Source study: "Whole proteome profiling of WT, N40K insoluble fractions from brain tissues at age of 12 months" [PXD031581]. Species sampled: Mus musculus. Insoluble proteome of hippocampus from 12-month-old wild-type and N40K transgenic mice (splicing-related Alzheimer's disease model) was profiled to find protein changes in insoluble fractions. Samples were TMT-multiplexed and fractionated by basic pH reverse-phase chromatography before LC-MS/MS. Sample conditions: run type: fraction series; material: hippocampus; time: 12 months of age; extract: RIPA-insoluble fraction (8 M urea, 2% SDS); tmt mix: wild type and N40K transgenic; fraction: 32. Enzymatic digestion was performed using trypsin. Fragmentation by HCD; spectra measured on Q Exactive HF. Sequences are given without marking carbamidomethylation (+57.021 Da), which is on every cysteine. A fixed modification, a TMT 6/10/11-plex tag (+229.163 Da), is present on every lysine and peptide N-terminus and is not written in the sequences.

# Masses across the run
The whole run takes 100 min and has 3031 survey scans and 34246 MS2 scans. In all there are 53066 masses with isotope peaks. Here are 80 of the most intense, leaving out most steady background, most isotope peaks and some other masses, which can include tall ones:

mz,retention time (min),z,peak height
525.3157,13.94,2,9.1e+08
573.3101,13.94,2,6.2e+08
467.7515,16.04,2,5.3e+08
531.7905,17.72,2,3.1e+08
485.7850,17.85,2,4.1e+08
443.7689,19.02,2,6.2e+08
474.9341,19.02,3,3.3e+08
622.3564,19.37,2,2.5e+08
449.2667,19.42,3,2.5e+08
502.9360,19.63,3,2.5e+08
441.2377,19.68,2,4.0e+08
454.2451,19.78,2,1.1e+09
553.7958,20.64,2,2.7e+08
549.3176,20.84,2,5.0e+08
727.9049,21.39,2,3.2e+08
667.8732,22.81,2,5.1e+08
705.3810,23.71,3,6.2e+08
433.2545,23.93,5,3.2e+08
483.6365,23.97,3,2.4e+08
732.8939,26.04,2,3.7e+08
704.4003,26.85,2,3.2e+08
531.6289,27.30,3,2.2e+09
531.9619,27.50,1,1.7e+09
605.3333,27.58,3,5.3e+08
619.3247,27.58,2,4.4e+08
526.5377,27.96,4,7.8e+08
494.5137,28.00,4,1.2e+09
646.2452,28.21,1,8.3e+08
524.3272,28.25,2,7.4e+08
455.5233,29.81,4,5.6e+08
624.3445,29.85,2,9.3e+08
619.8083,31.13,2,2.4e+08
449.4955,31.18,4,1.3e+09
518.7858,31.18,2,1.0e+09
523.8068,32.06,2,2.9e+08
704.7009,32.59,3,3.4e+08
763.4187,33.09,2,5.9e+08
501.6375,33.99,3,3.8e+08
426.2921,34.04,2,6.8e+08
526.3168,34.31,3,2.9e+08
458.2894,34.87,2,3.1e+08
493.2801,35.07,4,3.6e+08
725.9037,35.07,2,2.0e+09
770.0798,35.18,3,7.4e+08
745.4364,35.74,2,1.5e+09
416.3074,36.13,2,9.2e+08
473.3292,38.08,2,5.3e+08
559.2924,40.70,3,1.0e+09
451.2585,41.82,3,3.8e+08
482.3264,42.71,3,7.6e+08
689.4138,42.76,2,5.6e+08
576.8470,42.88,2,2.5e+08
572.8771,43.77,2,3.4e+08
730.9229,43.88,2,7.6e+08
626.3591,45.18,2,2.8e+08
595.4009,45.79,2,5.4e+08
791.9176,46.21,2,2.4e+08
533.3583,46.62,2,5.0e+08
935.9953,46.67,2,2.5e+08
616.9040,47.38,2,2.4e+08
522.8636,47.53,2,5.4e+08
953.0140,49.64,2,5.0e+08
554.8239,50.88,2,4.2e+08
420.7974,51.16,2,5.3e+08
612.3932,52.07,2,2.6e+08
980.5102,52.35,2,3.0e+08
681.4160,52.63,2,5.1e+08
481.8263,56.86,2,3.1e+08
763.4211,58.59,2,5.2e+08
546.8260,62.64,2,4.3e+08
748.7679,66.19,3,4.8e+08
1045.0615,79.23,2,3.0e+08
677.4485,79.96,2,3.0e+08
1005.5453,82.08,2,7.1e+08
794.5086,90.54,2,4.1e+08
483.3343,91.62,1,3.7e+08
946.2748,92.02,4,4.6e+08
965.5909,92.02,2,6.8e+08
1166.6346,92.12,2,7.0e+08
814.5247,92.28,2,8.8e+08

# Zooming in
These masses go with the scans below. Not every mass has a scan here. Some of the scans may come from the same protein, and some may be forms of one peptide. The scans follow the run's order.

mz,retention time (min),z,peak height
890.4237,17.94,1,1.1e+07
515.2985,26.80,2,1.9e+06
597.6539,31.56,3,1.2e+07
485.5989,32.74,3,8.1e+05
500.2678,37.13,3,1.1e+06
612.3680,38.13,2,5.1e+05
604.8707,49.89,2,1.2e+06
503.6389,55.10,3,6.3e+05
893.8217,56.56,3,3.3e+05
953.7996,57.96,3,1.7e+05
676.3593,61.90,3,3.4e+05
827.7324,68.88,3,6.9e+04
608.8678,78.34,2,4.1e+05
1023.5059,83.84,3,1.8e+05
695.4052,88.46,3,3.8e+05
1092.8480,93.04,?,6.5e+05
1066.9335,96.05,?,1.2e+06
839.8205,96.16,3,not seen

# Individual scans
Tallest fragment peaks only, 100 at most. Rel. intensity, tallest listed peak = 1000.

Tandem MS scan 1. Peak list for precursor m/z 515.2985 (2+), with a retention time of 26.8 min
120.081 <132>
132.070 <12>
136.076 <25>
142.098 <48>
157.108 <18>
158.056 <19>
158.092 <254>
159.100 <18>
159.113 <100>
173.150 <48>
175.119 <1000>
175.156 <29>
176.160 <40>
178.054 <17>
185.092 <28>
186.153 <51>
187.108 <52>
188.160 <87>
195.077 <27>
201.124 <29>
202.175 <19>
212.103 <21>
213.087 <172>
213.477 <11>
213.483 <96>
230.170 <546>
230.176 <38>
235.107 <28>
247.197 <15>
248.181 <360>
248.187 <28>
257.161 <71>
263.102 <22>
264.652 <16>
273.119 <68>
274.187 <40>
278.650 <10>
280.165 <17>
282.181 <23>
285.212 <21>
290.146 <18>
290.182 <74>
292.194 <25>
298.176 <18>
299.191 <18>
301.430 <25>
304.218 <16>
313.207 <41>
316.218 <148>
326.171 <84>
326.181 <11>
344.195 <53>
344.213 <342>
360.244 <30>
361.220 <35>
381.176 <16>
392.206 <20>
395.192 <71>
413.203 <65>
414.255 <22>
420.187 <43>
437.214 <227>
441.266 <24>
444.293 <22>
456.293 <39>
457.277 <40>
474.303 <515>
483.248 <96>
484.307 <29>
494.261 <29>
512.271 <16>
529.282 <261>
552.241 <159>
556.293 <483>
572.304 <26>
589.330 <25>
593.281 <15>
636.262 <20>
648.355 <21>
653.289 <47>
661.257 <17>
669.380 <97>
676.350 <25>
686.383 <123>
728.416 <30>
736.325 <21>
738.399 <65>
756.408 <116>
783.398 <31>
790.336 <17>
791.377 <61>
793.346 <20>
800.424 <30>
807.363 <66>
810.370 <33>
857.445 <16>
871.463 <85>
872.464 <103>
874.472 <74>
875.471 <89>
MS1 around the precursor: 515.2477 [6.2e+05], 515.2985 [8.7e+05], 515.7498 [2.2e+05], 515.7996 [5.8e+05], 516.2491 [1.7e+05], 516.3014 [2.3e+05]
Fragment matches:
| m/z | ion |
|---|---|
| 157.108 | y1-H2O |
| 158.092 | y1-NH3 |
| 159.113 | int SV-CO |
| 175.119 | y1 |
| 185.092 | int PD-CO |
| 187.108 | int SV |
| 201.124 | int LS |
| 213.087 | int PD |
| 230.170 | whole tag |
| 257.161 | y2-NH3 |
| 274.187 | y2 |
| 316.218 | a1 |
| 326.171 | int PDL |
| 344.195 | y3-NH3 |
| 344.213 | b1 |
| 361.220 | y3 |
| 413.203 | int PDLS |
| 441.266 | b2 |
| 456.293 | y4-H2O |
| 457.277 | y4-NH3 |
| 474.303 | y4 |
| 512.271 | int PDLSV |
| 556.293 | b3 |
| 572.304 | y5-NH3 |
| 589.330 | y5 |
| 669.380 | b4 |
| 686.383 | y6 |
| 728.416 | a5 |
| 738.399 | b5-H2O |
| 756.408 | b5 |
Best hit: NPDLSVR - 0.99
Source protein: Actin-histidine N-methyltransferase (Setd3, Q91WC0)

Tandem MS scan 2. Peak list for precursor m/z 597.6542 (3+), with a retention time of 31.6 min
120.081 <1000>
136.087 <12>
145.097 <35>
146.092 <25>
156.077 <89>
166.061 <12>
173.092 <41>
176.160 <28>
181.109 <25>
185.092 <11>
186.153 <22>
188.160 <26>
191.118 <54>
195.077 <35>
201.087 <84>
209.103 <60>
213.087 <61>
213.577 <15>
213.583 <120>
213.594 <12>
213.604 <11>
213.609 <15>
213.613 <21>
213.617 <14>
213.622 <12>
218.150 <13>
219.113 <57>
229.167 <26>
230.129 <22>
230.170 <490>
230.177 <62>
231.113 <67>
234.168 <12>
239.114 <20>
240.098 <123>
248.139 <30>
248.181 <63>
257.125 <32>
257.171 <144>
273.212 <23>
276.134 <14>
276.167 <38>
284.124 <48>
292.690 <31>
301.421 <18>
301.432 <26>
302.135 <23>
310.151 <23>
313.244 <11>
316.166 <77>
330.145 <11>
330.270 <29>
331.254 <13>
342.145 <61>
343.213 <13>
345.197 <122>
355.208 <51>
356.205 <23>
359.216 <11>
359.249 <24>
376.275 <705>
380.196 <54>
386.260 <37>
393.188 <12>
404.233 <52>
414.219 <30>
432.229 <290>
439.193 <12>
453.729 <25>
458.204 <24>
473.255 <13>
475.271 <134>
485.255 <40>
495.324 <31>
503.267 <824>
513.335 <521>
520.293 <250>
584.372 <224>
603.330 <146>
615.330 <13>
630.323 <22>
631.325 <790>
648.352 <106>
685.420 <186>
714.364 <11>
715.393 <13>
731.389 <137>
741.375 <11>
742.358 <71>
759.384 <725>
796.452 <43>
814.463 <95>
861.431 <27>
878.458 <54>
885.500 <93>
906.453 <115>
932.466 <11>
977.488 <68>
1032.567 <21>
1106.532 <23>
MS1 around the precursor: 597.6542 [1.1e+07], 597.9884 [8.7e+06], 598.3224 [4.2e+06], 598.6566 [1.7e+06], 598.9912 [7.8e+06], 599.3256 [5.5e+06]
Fragment matches:
| m/z | ion |
|---|---|
| 120.081 | immonium F |
| 145.097 | int TA-CO |
| 173.092 | int TA |
| 181.109 | int AH-CO |
| 191.118 | int FA-CO |
| 201.087 | int AE |
| 209.103 | int AH |
| 219.113 | int FA |
| 230.170 | whole tag |
| 248.139 | int QF-CO |
| 257.125 | int QQ |
| 257.171 | y2++ |
| 276.134 | int QF |
| 284.124 | int AET-H2O |
| 292.690 | y3++ |
| 302.135 | int AET |
| 310.151 | int TAH |
| 343.213 | y4++ |
| 345.197 | b1 |
| 359.249 | y1-NH3 |
| 376.275 | y1 |
| 404.233 | a2 |
| 414.219 | b2-H2O |
| 432.229 | b2 |
| 439.193 | int ETAH |
| 475.271 | a3 |
| 485.255 | b3-H2O |
| 495.324 | y2-H2O |
| 503.267 | b3 |
| 513.335 | y2 |
| 584.372 | y3 |
| 603.330 | a4 |
| 631.325 | b4 |
| 685.420 | y4 |
| 731.389 | a5 |
| 741.375 | b5-H2O |
| 742.358 | b5-NH3 |
| 759.384 | b5 |
| 796.452 | y5-H2O |
| 814.463 | y5 |
| 878.458 | a6 |
| 885.500 | y6 |
| 906.453 | b6 |
| 977.488 | b7 |
| 1032.567 | y7 |
| 1106.532 | b8 |
Best hit: N(+0.98)SAQQFAETAHK - 0.99
Source protein: Syntaxin-binding protein 6 (Stxbp6, Q8R3T5)

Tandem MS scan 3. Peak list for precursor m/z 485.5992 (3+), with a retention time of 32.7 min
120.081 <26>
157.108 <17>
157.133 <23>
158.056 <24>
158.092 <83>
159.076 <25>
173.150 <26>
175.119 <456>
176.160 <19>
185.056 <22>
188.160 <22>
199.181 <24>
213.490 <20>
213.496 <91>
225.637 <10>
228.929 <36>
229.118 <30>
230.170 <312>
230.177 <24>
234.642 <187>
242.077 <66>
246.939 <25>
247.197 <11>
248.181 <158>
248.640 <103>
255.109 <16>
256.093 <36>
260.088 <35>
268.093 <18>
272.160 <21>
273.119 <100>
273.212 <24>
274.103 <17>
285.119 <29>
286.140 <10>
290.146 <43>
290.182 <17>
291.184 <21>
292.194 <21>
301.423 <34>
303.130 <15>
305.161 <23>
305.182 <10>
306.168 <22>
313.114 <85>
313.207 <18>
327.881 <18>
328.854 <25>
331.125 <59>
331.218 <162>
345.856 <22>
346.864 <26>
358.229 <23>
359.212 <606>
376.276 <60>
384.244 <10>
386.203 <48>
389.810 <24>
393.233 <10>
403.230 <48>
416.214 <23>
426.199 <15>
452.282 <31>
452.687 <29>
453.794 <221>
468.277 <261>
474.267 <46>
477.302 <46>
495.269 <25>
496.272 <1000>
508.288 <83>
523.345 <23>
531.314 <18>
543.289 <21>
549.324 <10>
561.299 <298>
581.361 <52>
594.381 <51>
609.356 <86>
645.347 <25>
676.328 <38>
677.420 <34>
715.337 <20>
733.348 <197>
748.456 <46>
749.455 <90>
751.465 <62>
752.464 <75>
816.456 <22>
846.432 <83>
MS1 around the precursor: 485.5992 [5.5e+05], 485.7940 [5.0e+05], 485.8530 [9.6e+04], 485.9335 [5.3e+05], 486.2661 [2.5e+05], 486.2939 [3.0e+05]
Fragment matches:
| m/z | ion |
|---|---|
| 157.108 | y1-H2O |
| 158.092 | y1-NH3 |
| 159.076 | int SA |
| 175.119 | y1 |
| 229.118 | int ID |
| 230.170 | whole tag |
| 242.077 | int GDS-H2O |
| 248.640 | b2++ |
| 256.093 | int DSA-H2O |
| 260.088 | int GDS |
| 272.160 | int SAI |
| 273.119 | y2-NH3 |
| 274.103 | int DSA |
| 286.140 | int LGD |
| 290.146 | y2 |
| 305.182 | b3++ |
| 331.125 | int GDSA |
| 331.218 | a1 |
| 359.212 | b1 |
| 386.203 | y3-NH3 |
| 403.230 | y3 |
| 468.277 | a2 |
| 474.267 | y4 |
| 496.272 | b2 |
| 543.289 | y5-H2O |
| 561.299 | y5 |
| 581.361 | a3 |
| 609.356 | b3 |
| 676.328 | y6 |
| 715.337 | y7-H2O |
| 733.348 | y7 |
| 846.432 | y8 |
Best hit: EHLLGDSAIDR - 0.99
Source protein: Actin-histidine N-methyltransferase (Setd3, Q91WC0)

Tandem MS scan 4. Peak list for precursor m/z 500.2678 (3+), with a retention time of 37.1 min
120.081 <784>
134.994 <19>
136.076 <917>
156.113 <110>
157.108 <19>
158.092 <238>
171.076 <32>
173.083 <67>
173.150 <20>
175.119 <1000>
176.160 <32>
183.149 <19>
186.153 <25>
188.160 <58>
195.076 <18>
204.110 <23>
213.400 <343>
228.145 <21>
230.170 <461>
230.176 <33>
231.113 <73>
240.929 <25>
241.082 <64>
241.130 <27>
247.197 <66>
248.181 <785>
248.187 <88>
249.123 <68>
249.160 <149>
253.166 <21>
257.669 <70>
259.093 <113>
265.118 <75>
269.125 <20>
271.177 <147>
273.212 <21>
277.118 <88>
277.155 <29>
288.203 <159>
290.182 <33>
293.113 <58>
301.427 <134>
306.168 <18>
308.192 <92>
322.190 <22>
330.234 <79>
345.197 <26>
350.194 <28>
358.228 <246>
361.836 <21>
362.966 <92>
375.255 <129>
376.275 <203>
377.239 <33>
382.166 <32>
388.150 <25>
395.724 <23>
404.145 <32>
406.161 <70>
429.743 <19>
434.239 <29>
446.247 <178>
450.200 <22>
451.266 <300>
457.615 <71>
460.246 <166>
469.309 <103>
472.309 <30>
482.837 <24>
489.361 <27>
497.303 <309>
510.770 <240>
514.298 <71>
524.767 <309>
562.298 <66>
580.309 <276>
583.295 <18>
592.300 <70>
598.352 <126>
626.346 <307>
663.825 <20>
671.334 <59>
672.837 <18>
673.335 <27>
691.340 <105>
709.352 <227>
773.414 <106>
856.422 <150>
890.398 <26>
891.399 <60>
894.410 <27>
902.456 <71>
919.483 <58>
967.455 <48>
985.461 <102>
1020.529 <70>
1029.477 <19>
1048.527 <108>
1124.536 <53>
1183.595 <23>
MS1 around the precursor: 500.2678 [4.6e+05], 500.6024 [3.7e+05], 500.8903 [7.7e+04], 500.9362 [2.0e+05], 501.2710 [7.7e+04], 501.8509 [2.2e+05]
Fragment matches:
| m/z | ion |
|---|---|
| 120.081 | immonium F |
| 136.076 | immonium Y |
| 157.108 | y1-H2O |
| 158.092 | y1-NH3 |
| 175.119 | y1 |
| 230.170 | whole tag |
| 241.082 | int EE-H2O |
| 249.123 | int EF-CO |
| 249.160 | int YI-CO |
| 257.669 | b2++ |
| 259.093 | int EE |
| 265.118 | int EY-CO |
| 271.177 | y2-NH3 |
| 277.118 | int EF |
| 277.155 | int YI |
| 288.203 | y2 |
| 293.113 | int EY |
| 322.190 | b3++ |
| 330.234 | a1 |
| 358.228 | b1 |
| 388.150 | int EFE-H2O |
| 395.724 | b4++ |
| 406.161 | int EFE |
| 434.239 | y3-NH3 |
| 451.266 | y3 |
| 460.246 | b5++ |
| 497.303 | b2-NH3 |
| 524.767 | b6++ |
| 562.298 | y4-H2O |
| 580.309 | y4 |
| 626.346 | b3-NH3 |
| 691.340 | y5-H2O |
| 709.352 | y5 |
| 773.414 | b4-NH3 |
| 856.422 | y6 |
| 902.456 | b5-NH3 |
| 919.483 | b5 |
| 967.455 | y7-H2O |
| 985.461 | y7 |
| 1020.529 | a6 |
| 1048.527 | b6 |
| 1124.536 | y8-NH3 |
Best hit: QREFEEYIR - 0.99
Source protein: Transcription elongation regulator 1 (Tcerg1, Q8CGF7)

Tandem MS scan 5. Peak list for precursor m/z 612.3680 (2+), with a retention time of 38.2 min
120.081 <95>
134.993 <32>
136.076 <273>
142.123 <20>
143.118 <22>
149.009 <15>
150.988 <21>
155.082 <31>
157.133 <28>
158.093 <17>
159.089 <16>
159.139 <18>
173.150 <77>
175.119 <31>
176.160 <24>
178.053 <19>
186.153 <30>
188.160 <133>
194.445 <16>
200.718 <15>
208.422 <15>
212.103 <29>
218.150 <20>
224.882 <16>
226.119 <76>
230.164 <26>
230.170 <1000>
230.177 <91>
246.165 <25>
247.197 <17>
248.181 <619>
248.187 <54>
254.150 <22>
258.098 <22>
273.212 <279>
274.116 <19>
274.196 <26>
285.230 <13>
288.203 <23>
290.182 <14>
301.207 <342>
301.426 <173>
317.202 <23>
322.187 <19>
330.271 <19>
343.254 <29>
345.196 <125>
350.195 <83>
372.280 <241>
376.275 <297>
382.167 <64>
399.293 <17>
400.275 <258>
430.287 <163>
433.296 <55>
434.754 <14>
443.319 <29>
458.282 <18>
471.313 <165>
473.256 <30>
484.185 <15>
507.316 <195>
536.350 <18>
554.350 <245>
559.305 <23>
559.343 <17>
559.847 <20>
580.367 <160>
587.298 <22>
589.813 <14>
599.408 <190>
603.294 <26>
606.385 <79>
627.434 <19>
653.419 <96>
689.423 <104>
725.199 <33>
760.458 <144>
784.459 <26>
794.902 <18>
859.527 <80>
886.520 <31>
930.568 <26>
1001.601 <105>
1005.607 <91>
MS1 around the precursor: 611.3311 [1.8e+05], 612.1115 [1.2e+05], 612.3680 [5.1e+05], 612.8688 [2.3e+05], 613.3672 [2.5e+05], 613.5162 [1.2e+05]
Fragment matches:
| m/z | ion |
|---|---|
| 230.170 | whole tag |
| 273.212 | a1 |
| 301.207 | b1 |
| 372.280 | a2 |
| 376.275 | y1 |
| 400.275 | b2 |
| 443.319 | a3 |
| 471.313 | b3 |
| 507.316 | y2 |
| 554.350 | b4-CH4SO |
| 580.367 | precursor-CH4SO++ |
| 606.385 | y3 |
| 653.419 | b5-CH4SO |
| 689.423 | y4-CH4SO |
| 760.458 | y5-CH4SO |
| 784.459 | b6-CH4SO |
| 859.527 | y6-CH4SO |
Best hit: AVAM(+15.99)VMK - 0.98
Source protein: PEX5-related protein (Pex5l, F8SLQ1)

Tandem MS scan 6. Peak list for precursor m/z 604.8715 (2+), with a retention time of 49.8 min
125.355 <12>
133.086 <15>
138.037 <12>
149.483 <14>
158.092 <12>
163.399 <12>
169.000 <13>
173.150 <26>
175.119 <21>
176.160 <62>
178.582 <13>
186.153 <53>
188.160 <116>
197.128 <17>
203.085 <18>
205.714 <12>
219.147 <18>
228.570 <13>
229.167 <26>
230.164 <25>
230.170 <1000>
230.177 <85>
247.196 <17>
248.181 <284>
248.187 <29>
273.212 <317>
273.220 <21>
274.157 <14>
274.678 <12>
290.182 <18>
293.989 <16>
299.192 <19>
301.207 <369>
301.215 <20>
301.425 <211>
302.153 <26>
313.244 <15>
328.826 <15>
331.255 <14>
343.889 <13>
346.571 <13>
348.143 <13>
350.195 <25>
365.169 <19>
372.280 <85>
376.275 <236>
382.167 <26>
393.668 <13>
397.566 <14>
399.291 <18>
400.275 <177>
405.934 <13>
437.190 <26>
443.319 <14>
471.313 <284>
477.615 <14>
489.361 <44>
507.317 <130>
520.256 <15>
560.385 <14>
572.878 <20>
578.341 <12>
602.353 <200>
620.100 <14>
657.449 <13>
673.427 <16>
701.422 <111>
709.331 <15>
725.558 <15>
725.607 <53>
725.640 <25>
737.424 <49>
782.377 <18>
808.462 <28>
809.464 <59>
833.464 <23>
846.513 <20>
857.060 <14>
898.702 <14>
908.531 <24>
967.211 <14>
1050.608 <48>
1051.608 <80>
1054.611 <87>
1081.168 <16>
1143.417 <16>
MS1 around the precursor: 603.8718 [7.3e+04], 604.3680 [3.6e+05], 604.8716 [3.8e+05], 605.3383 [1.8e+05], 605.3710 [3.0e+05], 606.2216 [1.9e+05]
Fragment matches:
| m/z | ion |
|---|---|
| 230.170 | whole tag |
| 273.212 | a1 |
| 301.207 | b1 |
| 302.153 | int VAM |
| 372.280 | a2 |
| 376.275 | y1 |
| 400.275 | b2 |
| 443.319 | a3 |
| 471.313 | b3 |
| 507.317 | y2 |
| 602.353 | b4 |
| 673.427 | a5 |
| 701.422 | b5 |
| 737.424 | y4 |
| 808.462 | y5 |
| 809.464 | y5 iso1 |
Best hit: AVAMVMK selected as M+1 - 0.98
Source protein: PEX5-related protein (Pex5l, F8SLQ1)

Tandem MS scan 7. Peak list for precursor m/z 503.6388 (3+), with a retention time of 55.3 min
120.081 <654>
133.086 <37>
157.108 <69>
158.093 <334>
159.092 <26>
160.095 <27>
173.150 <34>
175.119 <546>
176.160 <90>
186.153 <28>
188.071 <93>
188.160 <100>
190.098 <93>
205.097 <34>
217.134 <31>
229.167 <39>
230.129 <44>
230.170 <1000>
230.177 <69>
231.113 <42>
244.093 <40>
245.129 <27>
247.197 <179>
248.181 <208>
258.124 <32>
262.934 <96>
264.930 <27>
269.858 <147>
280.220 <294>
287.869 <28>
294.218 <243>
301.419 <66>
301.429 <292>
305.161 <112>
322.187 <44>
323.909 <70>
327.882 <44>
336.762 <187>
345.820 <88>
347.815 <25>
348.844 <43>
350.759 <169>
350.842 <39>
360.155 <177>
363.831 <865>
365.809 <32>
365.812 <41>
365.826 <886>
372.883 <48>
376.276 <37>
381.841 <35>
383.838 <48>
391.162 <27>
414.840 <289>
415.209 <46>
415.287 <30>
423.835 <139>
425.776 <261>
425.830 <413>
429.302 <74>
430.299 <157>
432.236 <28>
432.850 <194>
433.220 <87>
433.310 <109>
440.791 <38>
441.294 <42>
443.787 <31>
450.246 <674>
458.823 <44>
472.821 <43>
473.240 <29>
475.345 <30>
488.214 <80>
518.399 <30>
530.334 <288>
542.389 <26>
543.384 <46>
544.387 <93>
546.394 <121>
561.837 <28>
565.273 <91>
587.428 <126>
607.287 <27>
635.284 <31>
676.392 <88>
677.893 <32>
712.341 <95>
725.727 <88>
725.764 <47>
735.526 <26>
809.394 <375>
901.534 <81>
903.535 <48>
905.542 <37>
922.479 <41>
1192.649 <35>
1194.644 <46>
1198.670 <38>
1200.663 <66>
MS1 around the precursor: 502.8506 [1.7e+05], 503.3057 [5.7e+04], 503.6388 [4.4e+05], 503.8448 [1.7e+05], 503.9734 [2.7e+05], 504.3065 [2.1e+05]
Fragment matches:
| m/z | ion |
|---|---|
| 120.081 | immonium F |
| 157.108 | y1-H2O |
| 158.093 | y1-NH3 |
| 175.119 | y1 |
| 230.170 | whole tag |
| 294.218 | b1++ |
| 305.161 | y2-NH3 |
| 322.187 | y2 |
| 350.759 | b2++ |
| 360.155 | int PFD |
| 391.162 | int FDQ |
| 432.236 | y3-H2O |
| 433.220 | y3-NH3 |
| 450.246 | y3 |
| 472.821 | b4++ |
| 473.240 | int LPFD |
| 488.214 | int PFDQ |
| 530.334 | b5++ |
| 565.273 | y4 |
| 587.428 | b1 |
| 635.284 | int PFDQF |
| 712.341 | y5 |
| 809.394 | y6 |
| 922.479 | y7 |
Best hit: KLPFDQFR - 0.99
Source protein: Ectonucleoside triphosphate diphosphohydrolase 1 (Entpd1, P55772)

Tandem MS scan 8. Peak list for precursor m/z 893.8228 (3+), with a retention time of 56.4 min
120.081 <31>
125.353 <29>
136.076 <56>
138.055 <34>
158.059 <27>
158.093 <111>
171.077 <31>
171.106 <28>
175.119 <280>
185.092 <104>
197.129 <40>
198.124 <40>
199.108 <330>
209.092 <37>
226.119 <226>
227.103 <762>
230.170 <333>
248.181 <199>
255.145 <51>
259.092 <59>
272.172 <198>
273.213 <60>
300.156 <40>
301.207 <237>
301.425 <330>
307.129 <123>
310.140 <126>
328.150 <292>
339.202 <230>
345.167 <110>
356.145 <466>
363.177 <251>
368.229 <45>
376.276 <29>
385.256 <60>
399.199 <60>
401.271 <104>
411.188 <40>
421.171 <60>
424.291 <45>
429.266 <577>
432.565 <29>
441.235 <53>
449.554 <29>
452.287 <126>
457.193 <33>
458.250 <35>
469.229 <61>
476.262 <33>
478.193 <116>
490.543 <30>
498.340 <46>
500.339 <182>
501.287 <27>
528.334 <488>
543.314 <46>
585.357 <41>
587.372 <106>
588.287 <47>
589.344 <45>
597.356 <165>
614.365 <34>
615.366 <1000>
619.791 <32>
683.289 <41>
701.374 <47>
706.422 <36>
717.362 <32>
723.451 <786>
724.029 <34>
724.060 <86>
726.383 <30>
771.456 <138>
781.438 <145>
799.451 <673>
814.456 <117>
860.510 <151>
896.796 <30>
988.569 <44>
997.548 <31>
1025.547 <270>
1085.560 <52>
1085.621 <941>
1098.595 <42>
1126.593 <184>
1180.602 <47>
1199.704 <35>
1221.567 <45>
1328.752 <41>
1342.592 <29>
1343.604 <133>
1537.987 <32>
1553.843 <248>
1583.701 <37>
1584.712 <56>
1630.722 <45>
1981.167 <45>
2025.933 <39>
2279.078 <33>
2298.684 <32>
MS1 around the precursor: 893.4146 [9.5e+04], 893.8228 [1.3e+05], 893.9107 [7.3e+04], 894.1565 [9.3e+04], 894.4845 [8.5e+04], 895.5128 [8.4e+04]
Fragment matches:
| m/z | ion |
|---|---|
| 158.093 | y1-NH3 |
| 175.119 | y1 |
| 185.092 | int SP |
| 198.124 | int PQ-CO |
| 199.108 | int TP |
| 209.092 | int PE-H2O |
| 226.119 | int PQ |
| 227.103 | int PE |
| 230.170 | whole tag |
| 255.145 | y2-NH3 |
| 259.092 | int EE |
| 272.172 | y2 |
| 273.213 | a1 |
| 301.207 | b1 |
| 310.140 | int PET-H2O |
| 328.150 | int PET |
| 339.202 | int IPQ |
| 356.145 | int PEE |
| 363.177 | int PQH |
| 368.229 | y3-NH3 |
| 385.256 | y3 |
| 401.271 | a2 |
| 411.188 | int PSPE |
| 429.266 | b2 |
| 452.287 | int PQLL |
| 457.193 | int ETPE |
| 469.229 | int PEEI |
| 476.262 | int IPQH |
| 498.340 | y4 |
| 500.339 | a3 |
| 528.334 | b3 |
| 543.314 | y9++ |
| 587.372 | a4 |
| 588.287 | int PQHPQ |
| 597.356 | b4-H2O |
| 615.366 | b4 |
| 683.289 | int PETPEE |
| 701.374 | int PQHPQL |
| 706.422 | y6-NH3 |
| 723.451 | y6 |
| 771.456 | a6 |
| 781.438 | b6-H2O |
| 799.451 | b6 |
| 860.510 | y7 |
| 988.569 | y8 |
| 997.548 | a8 |
| 1025.547 | b8 |
| 1085.621 | y9 |
| 1098.595 | a9 |
| 1126.593 | b9 |
| 1553.843 | y13 |
Best hit: AQVSPSPETPEEIPQHPQLLPR - 0.90
Source protein: Fibulin-2 (Fbln2, P37889)

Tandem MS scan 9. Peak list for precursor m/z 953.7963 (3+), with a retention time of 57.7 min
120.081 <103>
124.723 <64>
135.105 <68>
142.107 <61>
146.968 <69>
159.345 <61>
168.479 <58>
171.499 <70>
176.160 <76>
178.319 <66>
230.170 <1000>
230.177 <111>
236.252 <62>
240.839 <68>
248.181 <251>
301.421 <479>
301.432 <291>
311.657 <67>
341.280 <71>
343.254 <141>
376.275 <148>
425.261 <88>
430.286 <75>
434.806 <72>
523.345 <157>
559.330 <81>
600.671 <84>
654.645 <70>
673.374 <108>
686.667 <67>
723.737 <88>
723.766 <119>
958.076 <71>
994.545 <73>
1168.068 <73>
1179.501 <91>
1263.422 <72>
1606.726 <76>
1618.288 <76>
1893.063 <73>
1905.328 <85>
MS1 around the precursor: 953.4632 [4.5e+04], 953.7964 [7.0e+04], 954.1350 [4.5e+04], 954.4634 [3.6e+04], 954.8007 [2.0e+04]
Fragment matches:
| m/z | ion |
|---|---|
| 120.081 | immonium F |
| 230.170 | whole tag |
| 343.254 | b1 |
| 376.275 | y1 |
| 430.286 | b2 |
| 523.345 | y2 |
| 559.330 | b3 |
| 673.374 | b5 |
Best hit: LSEGGPGSGMENGREEEENFFK selected as M+1 - 0.80; else LSEGGPGSGMEN(+0.98)GREEEENFFK - 0.10
The 1 Da shift has two readings: isotope or deamidation.
Source protein: Protein unc-80 homolog (Unc80, Q8BLN6)

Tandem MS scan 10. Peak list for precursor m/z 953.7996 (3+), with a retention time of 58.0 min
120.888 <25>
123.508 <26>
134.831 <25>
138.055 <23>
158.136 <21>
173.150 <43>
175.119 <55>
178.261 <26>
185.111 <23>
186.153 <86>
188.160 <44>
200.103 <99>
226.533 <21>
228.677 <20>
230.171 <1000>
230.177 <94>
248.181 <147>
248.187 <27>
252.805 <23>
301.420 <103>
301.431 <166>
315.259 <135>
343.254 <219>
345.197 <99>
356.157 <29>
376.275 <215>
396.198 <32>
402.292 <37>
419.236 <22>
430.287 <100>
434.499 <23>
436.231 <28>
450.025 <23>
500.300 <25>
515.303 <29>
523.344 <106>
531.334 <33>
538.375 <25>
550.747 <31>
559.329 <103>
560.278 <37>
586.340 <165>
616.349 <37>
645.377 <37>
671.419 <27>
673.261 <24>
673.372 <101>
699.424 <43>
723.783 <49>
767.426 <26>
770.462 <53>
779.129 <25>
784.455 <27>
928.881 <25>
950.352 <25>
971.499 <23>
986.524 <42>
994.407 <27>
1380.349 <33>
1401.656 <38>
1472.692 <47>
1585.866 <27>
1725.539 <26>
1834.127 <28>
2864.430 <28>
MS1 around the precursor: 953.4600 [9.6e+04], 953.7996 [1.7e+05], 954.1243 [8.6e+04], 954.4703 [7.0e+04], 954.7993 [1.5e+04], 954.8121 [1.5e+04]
Fragment matches:
| m/z | ion |
|---|---|
| 230.171 | whole tag |
| 315.259 | a1 |
| 343.254 | b1 |
| 376.275 | y1 |
| 402.292 | a2 |
| 430.287 | b2 |
| 523.344 | y2 |
| 531.334 | a3 |
| 559.329 | b3 |
| 616.349 | b4 |
| 645.377 | a5 |
| 673.372 | b5 |
| 767.426 | y4-NH3 |
| 784.455 | y4 |
| 971.499 | b9 |
Best hit: LSEGGPGSGMENGREEEENFFK selected as M+1 - 0.85; else LSEGGPGSGMEN(+0.98)GREEEENFFK - 0.05
The 1 Da shift has two readings: isotope or deamidation.
Source protein: Protein unc-80 homolog (Unc80, Q8BLN6)

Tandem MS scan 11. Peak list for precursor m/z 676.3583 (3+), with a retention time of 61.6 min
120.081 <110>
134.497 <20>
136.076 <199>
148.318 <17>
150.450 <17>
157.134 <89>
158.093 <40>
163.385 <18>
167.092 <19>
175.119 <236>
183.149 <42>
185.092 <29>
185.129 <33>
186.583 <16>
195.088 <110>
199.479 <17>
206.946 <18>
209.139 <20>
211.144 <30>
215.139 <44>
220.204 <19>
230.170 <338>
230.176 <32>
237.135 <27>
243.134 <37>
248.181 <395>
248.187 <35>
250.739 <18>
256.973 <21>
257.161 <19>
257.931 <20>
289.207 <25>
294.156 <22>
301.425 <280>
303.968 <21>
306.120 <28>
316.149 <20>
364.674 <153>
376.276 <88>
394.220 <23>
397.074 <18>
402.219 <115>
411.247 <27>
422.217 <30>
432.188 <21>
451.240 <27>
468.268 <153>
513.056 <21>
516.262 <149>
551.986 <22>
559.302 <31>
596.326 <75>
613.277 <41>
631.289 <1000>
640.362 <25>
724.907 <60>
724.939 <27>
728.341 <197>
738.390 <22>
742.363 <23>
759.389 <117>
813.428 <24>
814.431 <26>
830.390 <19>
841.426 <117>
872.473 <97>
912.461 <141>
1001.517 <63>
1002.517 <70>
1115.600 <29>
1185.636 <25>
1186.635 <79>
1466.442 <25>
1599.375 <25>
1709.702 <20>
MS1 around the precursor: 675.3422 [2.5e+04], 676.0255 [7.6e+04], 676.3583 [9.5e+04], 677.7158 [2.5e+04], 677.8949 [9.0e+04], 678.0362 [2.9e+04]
Fragment matches:
| m/z | ion |
|---|---|
| 136.076 | immonium Y |
| 157.134 | int LA-CO |
| 158.093 | y1-NH3 |
| 167.092 | int GH-CO |
| 175.119 | y1 |
| 183.149 | int PL-CO |
| 185.129 | int LA |
| 195.088 | int GH |
| 209.139 | int HV-CO |
| 211.144 | int PL |
| 215.139 | int LE-CO |
| 230.170 | whole tag |
| 237.135 | int HV |
| 243.134 | int LE |
| 257.161 | y2-NH3 |
| 294.156 | int GHV |
| 394.220 | y3-NH3 |
| 402.219 | b2 |
| 411.247 | y3 |
| 422.217 | int QGHV |
| 451.240 | y4-NH3 |
| 468.268 | y4 |
| 516.262 | b3 |
| 596.326 | y5 |
| 613.277 | b4-H2O |
| 631.289 | b4 |
| 728.341 | b5 |
| 742.363 | y6-NH3 |
| 759.389 | y6 |
| 813.428 | a6 |
| 814.431 | a6 iso1 |
| 841.426 | b6 |
| 872.473 | y7 |
| 912.461 | b7 |
| 1001.517 | y8 |
| 1002.517 | y8 iso1 |
| 1185.636 | y10 |
| 1186.635 | y10 iso1 |
Best hit: GDNDPLALELYQGHVR selected as M+1 - 0.99
Source protein: Slit homolog 3 protein (Slit3, Q9WVB4)

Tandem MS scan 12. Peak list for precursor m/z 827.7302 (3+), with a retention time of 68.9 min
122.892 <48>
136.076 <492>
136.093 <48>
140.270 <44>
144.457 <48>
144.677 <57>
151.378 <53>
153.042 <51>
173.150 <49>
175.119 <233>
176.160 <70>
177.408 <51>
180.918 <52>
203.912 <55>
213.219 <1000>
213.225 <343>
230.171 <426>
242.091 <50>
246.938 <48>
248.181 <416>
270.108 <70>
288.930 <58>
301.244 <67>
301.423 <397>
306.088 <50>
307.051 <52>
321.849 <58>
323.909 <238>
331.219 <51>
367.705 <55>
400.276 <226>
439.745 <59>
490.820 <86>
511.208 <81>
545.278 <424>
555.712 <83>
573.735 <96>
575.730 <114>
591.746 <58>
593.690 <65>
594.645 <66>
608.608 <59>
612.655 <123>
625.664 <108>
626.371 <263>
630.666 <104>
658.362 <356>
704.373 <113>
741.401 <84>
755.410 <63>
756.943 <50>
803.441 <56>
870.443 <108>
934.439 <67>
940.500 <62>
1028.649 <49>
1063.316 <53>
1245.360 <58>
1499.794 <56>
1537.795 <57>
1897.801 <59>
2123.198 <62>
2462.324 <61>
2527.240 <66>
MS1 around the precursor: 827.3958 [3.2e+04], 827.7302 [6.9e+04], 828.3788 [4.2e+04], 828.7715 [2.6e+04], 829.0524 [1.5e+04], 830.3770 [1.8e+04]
Fragment matches:
| m/z | ion |
|---|---|
| 136.076 | immonium Y |
| 175.119 | y1 |
| 230.171 | whole tag |
| 331.219 | a1 |
| 511.208 | int VNCH |
| 545.278 | b3 |
| 658.362 | b4 |
| 704.373 | y5 |
| 741.401 | b5-CH4SO |
| 803.441 | y6 |
| 870.443 | b6-CH4SO |
| 934.439 | b6 |
| 940.500 | y7 |
Best hit: EADIM(+15.99)EYAVNCHVITWER - 0.85
Source protein: Phosphatidylserine synthase 1 (Ptdss1, Q99LH2)

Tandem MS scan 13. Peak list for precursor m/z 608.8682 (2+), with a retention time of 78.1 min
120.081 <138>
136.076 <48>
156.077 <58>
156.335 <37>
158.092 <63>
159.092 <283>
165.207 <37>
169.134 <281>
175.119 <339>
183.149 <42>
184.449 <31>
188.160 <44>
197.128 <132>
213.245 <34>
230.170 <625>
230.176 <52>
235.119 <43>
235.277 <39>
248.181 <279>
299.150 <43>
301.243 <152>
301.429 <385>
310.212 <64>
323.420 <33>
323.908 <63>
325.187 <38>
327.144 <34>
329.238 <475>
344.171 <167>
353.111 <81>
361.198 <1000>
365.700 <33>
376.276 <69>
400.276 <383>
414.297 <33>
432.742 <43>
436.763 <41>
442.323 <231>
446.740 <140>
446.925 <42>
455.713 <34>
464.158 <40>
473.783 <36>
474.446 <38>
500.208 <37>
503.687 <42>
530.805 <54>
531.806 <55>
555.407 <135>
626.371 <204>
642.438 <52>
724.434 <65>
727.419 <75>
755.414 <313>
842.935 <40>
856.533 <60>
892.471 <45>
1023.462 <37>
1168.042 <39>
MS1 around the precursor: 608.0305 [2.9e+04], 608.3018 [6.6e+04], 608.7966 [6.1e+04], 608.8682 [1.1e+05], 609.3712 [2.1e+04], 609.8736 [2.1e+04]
Fragment matches:
| m/z | ion |
|---|---|
| 158.092 | y1-NH3 |
| 159.092 | immonium W |
| 175.119 | y1 |
| 230.170 | whole tag |
| 301.243 | a1 |
| 329.238 | b1 |
| 344.171 | y2-NH3 |
| 361.198 | y2 |
| 442.323 | b2 |
| 555.407 | b3 |
| 642.438 | b4 |
| 856.533 | b6 |
Best hit: VLISVDWR - 0.99
Source protein: Multimerin-2 (Mmrn2, A6H6E2)

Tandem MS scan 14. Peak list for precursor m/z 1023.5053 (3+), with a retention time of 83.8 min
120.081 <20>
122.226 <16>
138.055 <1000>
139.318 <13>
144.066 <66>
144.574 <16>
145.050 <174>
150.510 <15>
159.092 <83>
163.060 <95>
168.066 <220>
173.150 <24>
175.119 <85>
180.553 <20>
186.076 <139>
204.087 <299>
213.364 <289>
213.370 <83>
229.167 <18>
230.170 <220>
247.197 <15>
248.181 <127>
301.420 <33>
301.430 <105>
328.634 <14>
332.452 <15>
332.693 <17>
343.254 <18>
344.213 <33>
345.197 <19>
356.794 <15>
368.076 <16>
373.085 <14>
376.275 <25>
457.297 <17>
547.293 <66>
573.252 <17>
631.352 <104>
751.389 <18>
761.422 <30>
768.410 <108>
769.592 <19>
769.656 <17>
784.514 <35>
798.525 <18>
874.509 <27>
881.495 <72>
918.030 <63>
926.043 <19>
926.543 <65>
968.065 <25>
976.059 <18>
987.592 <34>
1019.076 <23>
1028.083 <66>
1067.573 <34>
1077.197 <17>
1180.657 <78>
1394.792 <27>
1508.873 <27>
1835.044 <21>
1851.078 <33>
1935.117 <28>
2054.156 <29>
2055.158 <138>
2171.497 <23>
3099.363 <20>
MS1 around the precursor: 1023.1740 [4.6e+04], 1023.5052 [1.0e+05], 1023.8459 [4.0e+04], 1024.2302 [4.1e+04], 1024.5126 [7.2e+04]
Fragment matches:
| m/z | ion |
|---|---|
| 138.055 | HexNAc fragment oxonium |
| 144.066 | HexNAc fragment oxonium |
| 159.092 | immonium W |
| 168.066 | HexNAc-2H2O oxonium |
| 175.119 | y1 |
| 186.076 | HexNAc-H2O oxonium |
| 204.087 | HexNAc oxonium |
| 230.170 | whole tag |
| 344.213 | b1 |
| 457.297 | b2 |
| 631.352 | y6 |
| 751.389 | y7-NH3 |
| 768.410 | y7 |
| 784.514 | b5 |
| 881.495 | y8 |
| 926.043 | Y0++ |
| 926.543 | Y0++ iso1 |
| 1067.573 | y9 |
| 1180.657 | y10 |
| 1394.792 | y12 |
| 1851.078 | Y0 |
| 2054.156 | Y1 |
| 2055.158 | Y1 iso1 |
Best hit: N(+1216.42)LTILWLHSNALAR selected as M+1 - 0.90
Source protein: Reticulon-4 receptor (Rtn4r, Q99PI8)

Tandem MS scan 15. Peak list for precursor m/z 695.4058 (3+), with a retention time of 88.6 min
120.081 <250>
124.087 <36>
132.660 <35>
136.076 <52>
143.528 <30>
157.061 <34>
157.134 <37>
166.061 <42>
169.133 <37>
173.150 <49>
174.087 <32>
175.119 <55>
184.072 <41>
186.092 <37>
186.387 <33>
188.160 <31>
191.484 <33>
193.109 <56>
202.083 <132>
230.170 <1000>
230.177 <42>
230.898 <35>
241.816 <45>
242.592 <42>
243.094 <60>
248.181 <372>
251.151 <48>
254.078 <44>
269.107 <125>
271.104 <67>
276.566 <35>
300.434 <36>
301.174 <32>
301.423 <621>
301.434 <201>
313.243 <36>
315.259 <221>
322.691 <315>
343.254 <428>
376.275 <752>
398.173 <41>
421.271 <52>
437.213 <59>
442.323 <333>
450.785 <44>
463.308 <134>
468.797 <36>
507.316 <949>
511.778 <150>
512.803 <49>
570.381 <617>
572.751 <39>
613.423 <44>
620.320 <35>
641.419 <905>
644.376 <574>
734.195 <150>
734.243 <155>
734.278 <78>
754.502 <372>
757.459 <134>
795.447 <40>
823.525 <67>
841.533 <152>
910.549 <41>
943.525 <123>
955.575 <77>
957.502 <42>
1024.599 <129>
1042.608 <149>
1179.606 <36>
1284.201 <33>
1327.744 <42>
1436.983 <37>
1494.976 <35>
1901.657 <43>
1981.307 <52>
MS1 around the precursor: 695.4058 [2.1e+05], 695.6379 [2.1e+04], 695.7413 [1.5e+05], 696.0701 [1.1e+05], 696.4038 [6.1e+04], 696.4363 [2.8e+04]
Fragment matches:
| m/z | ion |
|---|---|
| 174.087 | int SN-CO |
| 184.072 | int SN-H2O |
| 202.083 | int SN |
| 230.170 | whole tag |
| 251.151 | int IH |
| 269.107 | int HM |
| 315.259 | a1 |
| 322.691 | y3++ |
| 343.254 | b1 |
| 376.275 | y1 |
| 437.213 | int GEIH |
| 442.323 | b2 |
| 507.316 | y2 |
| 570.381 | b3 |
| 613.423 | a4 |
| 641.419 | b4 |
| 644.376 | y3 |
| 754.502 | b5 |
| 757.459 | y4 |
| 823.525 | b6-H2O |
| 841.533 | b6 |
| 943.525 | y6 |
| 955.575 | b7 |
| 1024.599 | b8-H2O |
| 1042.608 | b8 |
| 1327.744 | b11 |
Best hit: IVQALSNSVGEIHMK - 0.99
Source protein: Amyloid-beta A4 precursor protein-binding family A member 2 (Apba2, P98084)

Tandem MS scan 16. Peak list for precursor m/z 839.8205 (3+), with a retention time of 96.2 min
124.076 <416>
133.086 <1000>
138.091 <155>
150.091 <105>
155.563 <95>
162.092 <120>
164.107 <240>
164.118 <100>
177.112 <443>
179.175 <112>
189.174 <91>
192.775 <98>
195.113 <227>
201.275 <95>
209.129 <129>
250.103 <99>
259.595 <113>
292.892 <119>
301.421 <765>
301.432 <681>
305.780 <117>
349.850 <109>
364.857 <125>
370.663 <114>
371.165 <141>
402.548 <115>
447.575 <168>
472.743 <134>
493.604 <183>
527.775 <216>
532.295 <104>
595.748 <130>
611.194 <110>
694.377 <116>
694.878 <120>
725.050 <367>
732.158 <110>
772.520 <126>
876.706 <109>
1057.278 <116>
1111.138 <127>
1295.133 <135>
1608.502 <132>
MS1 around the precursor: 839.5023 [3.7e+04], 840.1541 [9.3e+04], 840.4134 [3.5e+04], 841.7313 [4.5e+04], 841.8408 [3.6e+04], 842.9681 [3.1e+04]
Fragment matches: no assignments
Best hit: no peptide assigned

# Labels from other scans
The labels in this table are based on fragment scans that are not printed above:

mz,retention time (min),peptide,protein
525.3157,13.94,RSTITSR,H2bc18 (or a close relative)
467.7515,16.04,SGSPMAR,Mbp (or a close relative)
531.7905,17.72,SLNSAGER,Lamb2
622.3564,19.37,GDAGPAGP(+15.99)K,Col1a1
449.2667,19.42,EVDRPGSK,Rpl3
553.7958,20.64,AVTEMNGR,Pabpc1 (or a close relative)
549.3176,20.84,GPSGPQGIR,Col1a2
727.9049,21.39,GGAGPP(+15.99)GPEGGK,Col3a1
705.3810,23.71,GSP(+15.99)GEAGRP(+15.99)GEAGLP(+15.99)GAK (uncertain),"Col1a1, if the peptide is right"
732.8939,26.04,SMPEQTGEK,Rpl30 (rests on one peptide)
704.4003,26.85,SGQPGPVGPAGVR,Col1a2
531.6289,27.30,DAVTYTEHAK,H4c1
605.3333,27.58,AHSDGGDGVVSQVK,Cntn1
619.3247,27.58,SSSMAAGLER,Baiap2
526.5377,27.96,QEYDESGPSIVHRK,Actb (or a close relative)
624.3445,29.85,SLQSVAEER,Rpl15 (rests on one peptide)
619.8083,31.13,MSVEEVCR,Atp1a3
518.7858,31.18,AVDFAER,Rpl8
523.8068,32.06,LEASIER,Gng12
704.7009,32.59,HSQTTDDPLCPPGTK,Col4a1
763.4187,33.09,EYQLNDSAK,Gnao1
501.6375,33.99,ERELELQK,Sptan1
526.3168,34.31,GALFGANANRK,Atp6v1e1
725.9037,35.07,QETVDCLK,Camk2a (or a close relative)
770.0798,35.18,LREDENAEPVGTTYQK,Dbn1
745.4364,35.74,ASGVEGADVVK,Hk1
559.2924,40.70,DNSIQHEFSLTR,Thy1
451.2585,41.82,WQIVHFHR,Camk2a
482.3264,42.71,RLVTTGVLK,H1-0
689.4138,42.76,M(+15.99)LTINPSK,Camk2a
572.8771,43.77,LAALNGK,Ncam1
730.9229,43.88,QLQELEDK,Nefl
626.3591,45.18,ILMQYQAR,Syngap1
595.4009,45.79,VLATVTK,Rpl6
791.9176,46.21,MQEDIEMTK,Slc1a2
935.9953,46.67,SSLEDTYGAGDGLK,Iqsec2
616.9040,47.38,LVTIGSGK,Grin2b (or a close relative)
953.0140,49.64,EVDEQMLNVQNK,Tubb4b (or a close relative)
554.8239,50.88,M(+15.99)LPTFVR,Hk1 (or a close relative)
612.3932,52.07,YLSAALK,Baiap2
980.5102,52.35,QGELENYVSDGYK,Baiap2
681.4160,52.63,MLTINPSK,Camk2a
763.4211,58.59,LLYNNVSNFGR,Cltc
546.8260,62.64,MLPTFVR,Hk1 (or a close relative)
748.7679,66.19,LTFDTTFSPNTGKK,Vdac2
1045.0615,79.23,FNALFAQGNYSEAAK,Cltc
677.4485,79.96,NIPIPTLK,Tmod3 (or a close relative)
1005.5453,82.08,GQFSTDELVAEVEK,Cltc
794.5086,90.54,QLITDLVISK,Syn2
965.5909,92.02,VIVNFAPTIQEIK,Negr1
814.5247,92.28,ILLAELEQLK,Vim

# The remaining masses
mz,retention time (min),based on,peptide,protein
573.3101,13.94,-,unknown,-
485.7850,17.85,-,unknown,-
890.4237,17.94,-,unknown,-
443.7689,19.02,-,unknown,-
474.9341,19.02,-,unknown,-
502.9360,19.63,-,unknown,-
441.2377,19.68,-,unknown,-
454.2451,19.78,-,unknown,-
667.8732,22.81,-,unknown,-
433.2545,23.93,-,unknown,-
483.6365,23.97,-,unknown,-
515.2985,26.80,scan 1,NPDLSVR,Setd3
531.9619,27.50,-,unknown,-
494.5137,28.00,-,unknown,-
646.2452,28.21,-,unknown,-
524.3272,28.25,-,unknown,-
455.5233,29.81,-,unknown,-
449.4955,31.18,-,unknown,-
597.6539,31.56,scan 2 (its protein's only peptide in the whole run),N(+0.98)SAQQFAETAHK,Stxbp6 (rests on one peptide)
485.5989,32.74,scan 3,EHLLGDSAIDR,Setd3
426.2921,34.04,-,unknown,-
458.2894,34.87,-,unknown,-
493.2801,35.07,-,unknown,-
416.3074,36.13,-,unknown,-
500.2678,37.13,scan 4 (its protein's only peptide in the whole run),QREFEEYIR,Tcerg1 (rests on one peptide)
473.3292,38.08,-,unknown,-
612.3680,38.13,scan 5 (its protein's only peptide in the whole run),AVAM(+15.99)VMK,Pex5l (rests on one peptide)
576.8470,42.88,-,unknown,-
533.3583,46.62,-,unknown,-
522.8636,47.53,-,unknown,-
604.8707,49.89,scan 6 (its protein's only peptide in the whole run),AVAMVMK selected as M+1,Pex5l (rests on one peptide)
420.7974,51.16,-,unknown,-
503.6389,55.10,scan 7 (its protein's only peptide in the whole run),KLPFDQFR,Entpd1 (rests on one peptide)
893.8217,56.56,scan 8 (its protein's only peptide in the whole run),AQVSPSPETPEEIPQHPQLLPR,Fbln2 (rests on one peptide)
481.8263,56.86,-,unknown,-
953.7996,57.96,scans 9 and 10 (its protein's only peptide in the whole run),LSEGGPGSGMENGREEEENFFK selected as M+1,Unc80 (rests on one peptide)
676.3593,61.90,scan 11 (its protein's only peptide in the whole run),GDNDPLALELYQGHVR selected as M+1,Slit3 (rests on one peptide)
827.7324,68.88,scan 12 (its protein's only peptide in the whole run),EADIM(+15.99)EYAVNCHVITWER,Ptdss1 (rests on one peptide)
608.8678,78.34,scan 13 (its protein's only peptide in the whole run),VLISVDWR,Mmrn2 (rests on one peptide)
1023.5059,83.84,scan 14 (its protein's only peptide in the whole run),N(+1216.42)LTILWLHSNALAR selected as M+1,Rtn4r (rests on one peptide)
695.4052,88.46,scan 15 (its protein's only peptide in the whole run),IVQALSNSVGEIHMK,Apba2 (rests on one peptide)
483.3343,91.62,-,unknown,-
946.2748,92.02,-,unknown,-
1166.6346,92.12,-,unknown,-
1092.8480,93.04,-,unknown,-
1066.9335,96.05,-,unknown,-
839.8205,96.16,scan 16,unknown,-

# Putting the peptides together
- Scans 1 and 3: 2 peptides of Actin-histidine N-methyltransferase (Setd3, Q91WC0). These scans cover residues 397-407 and 454-460 of its 594 residues.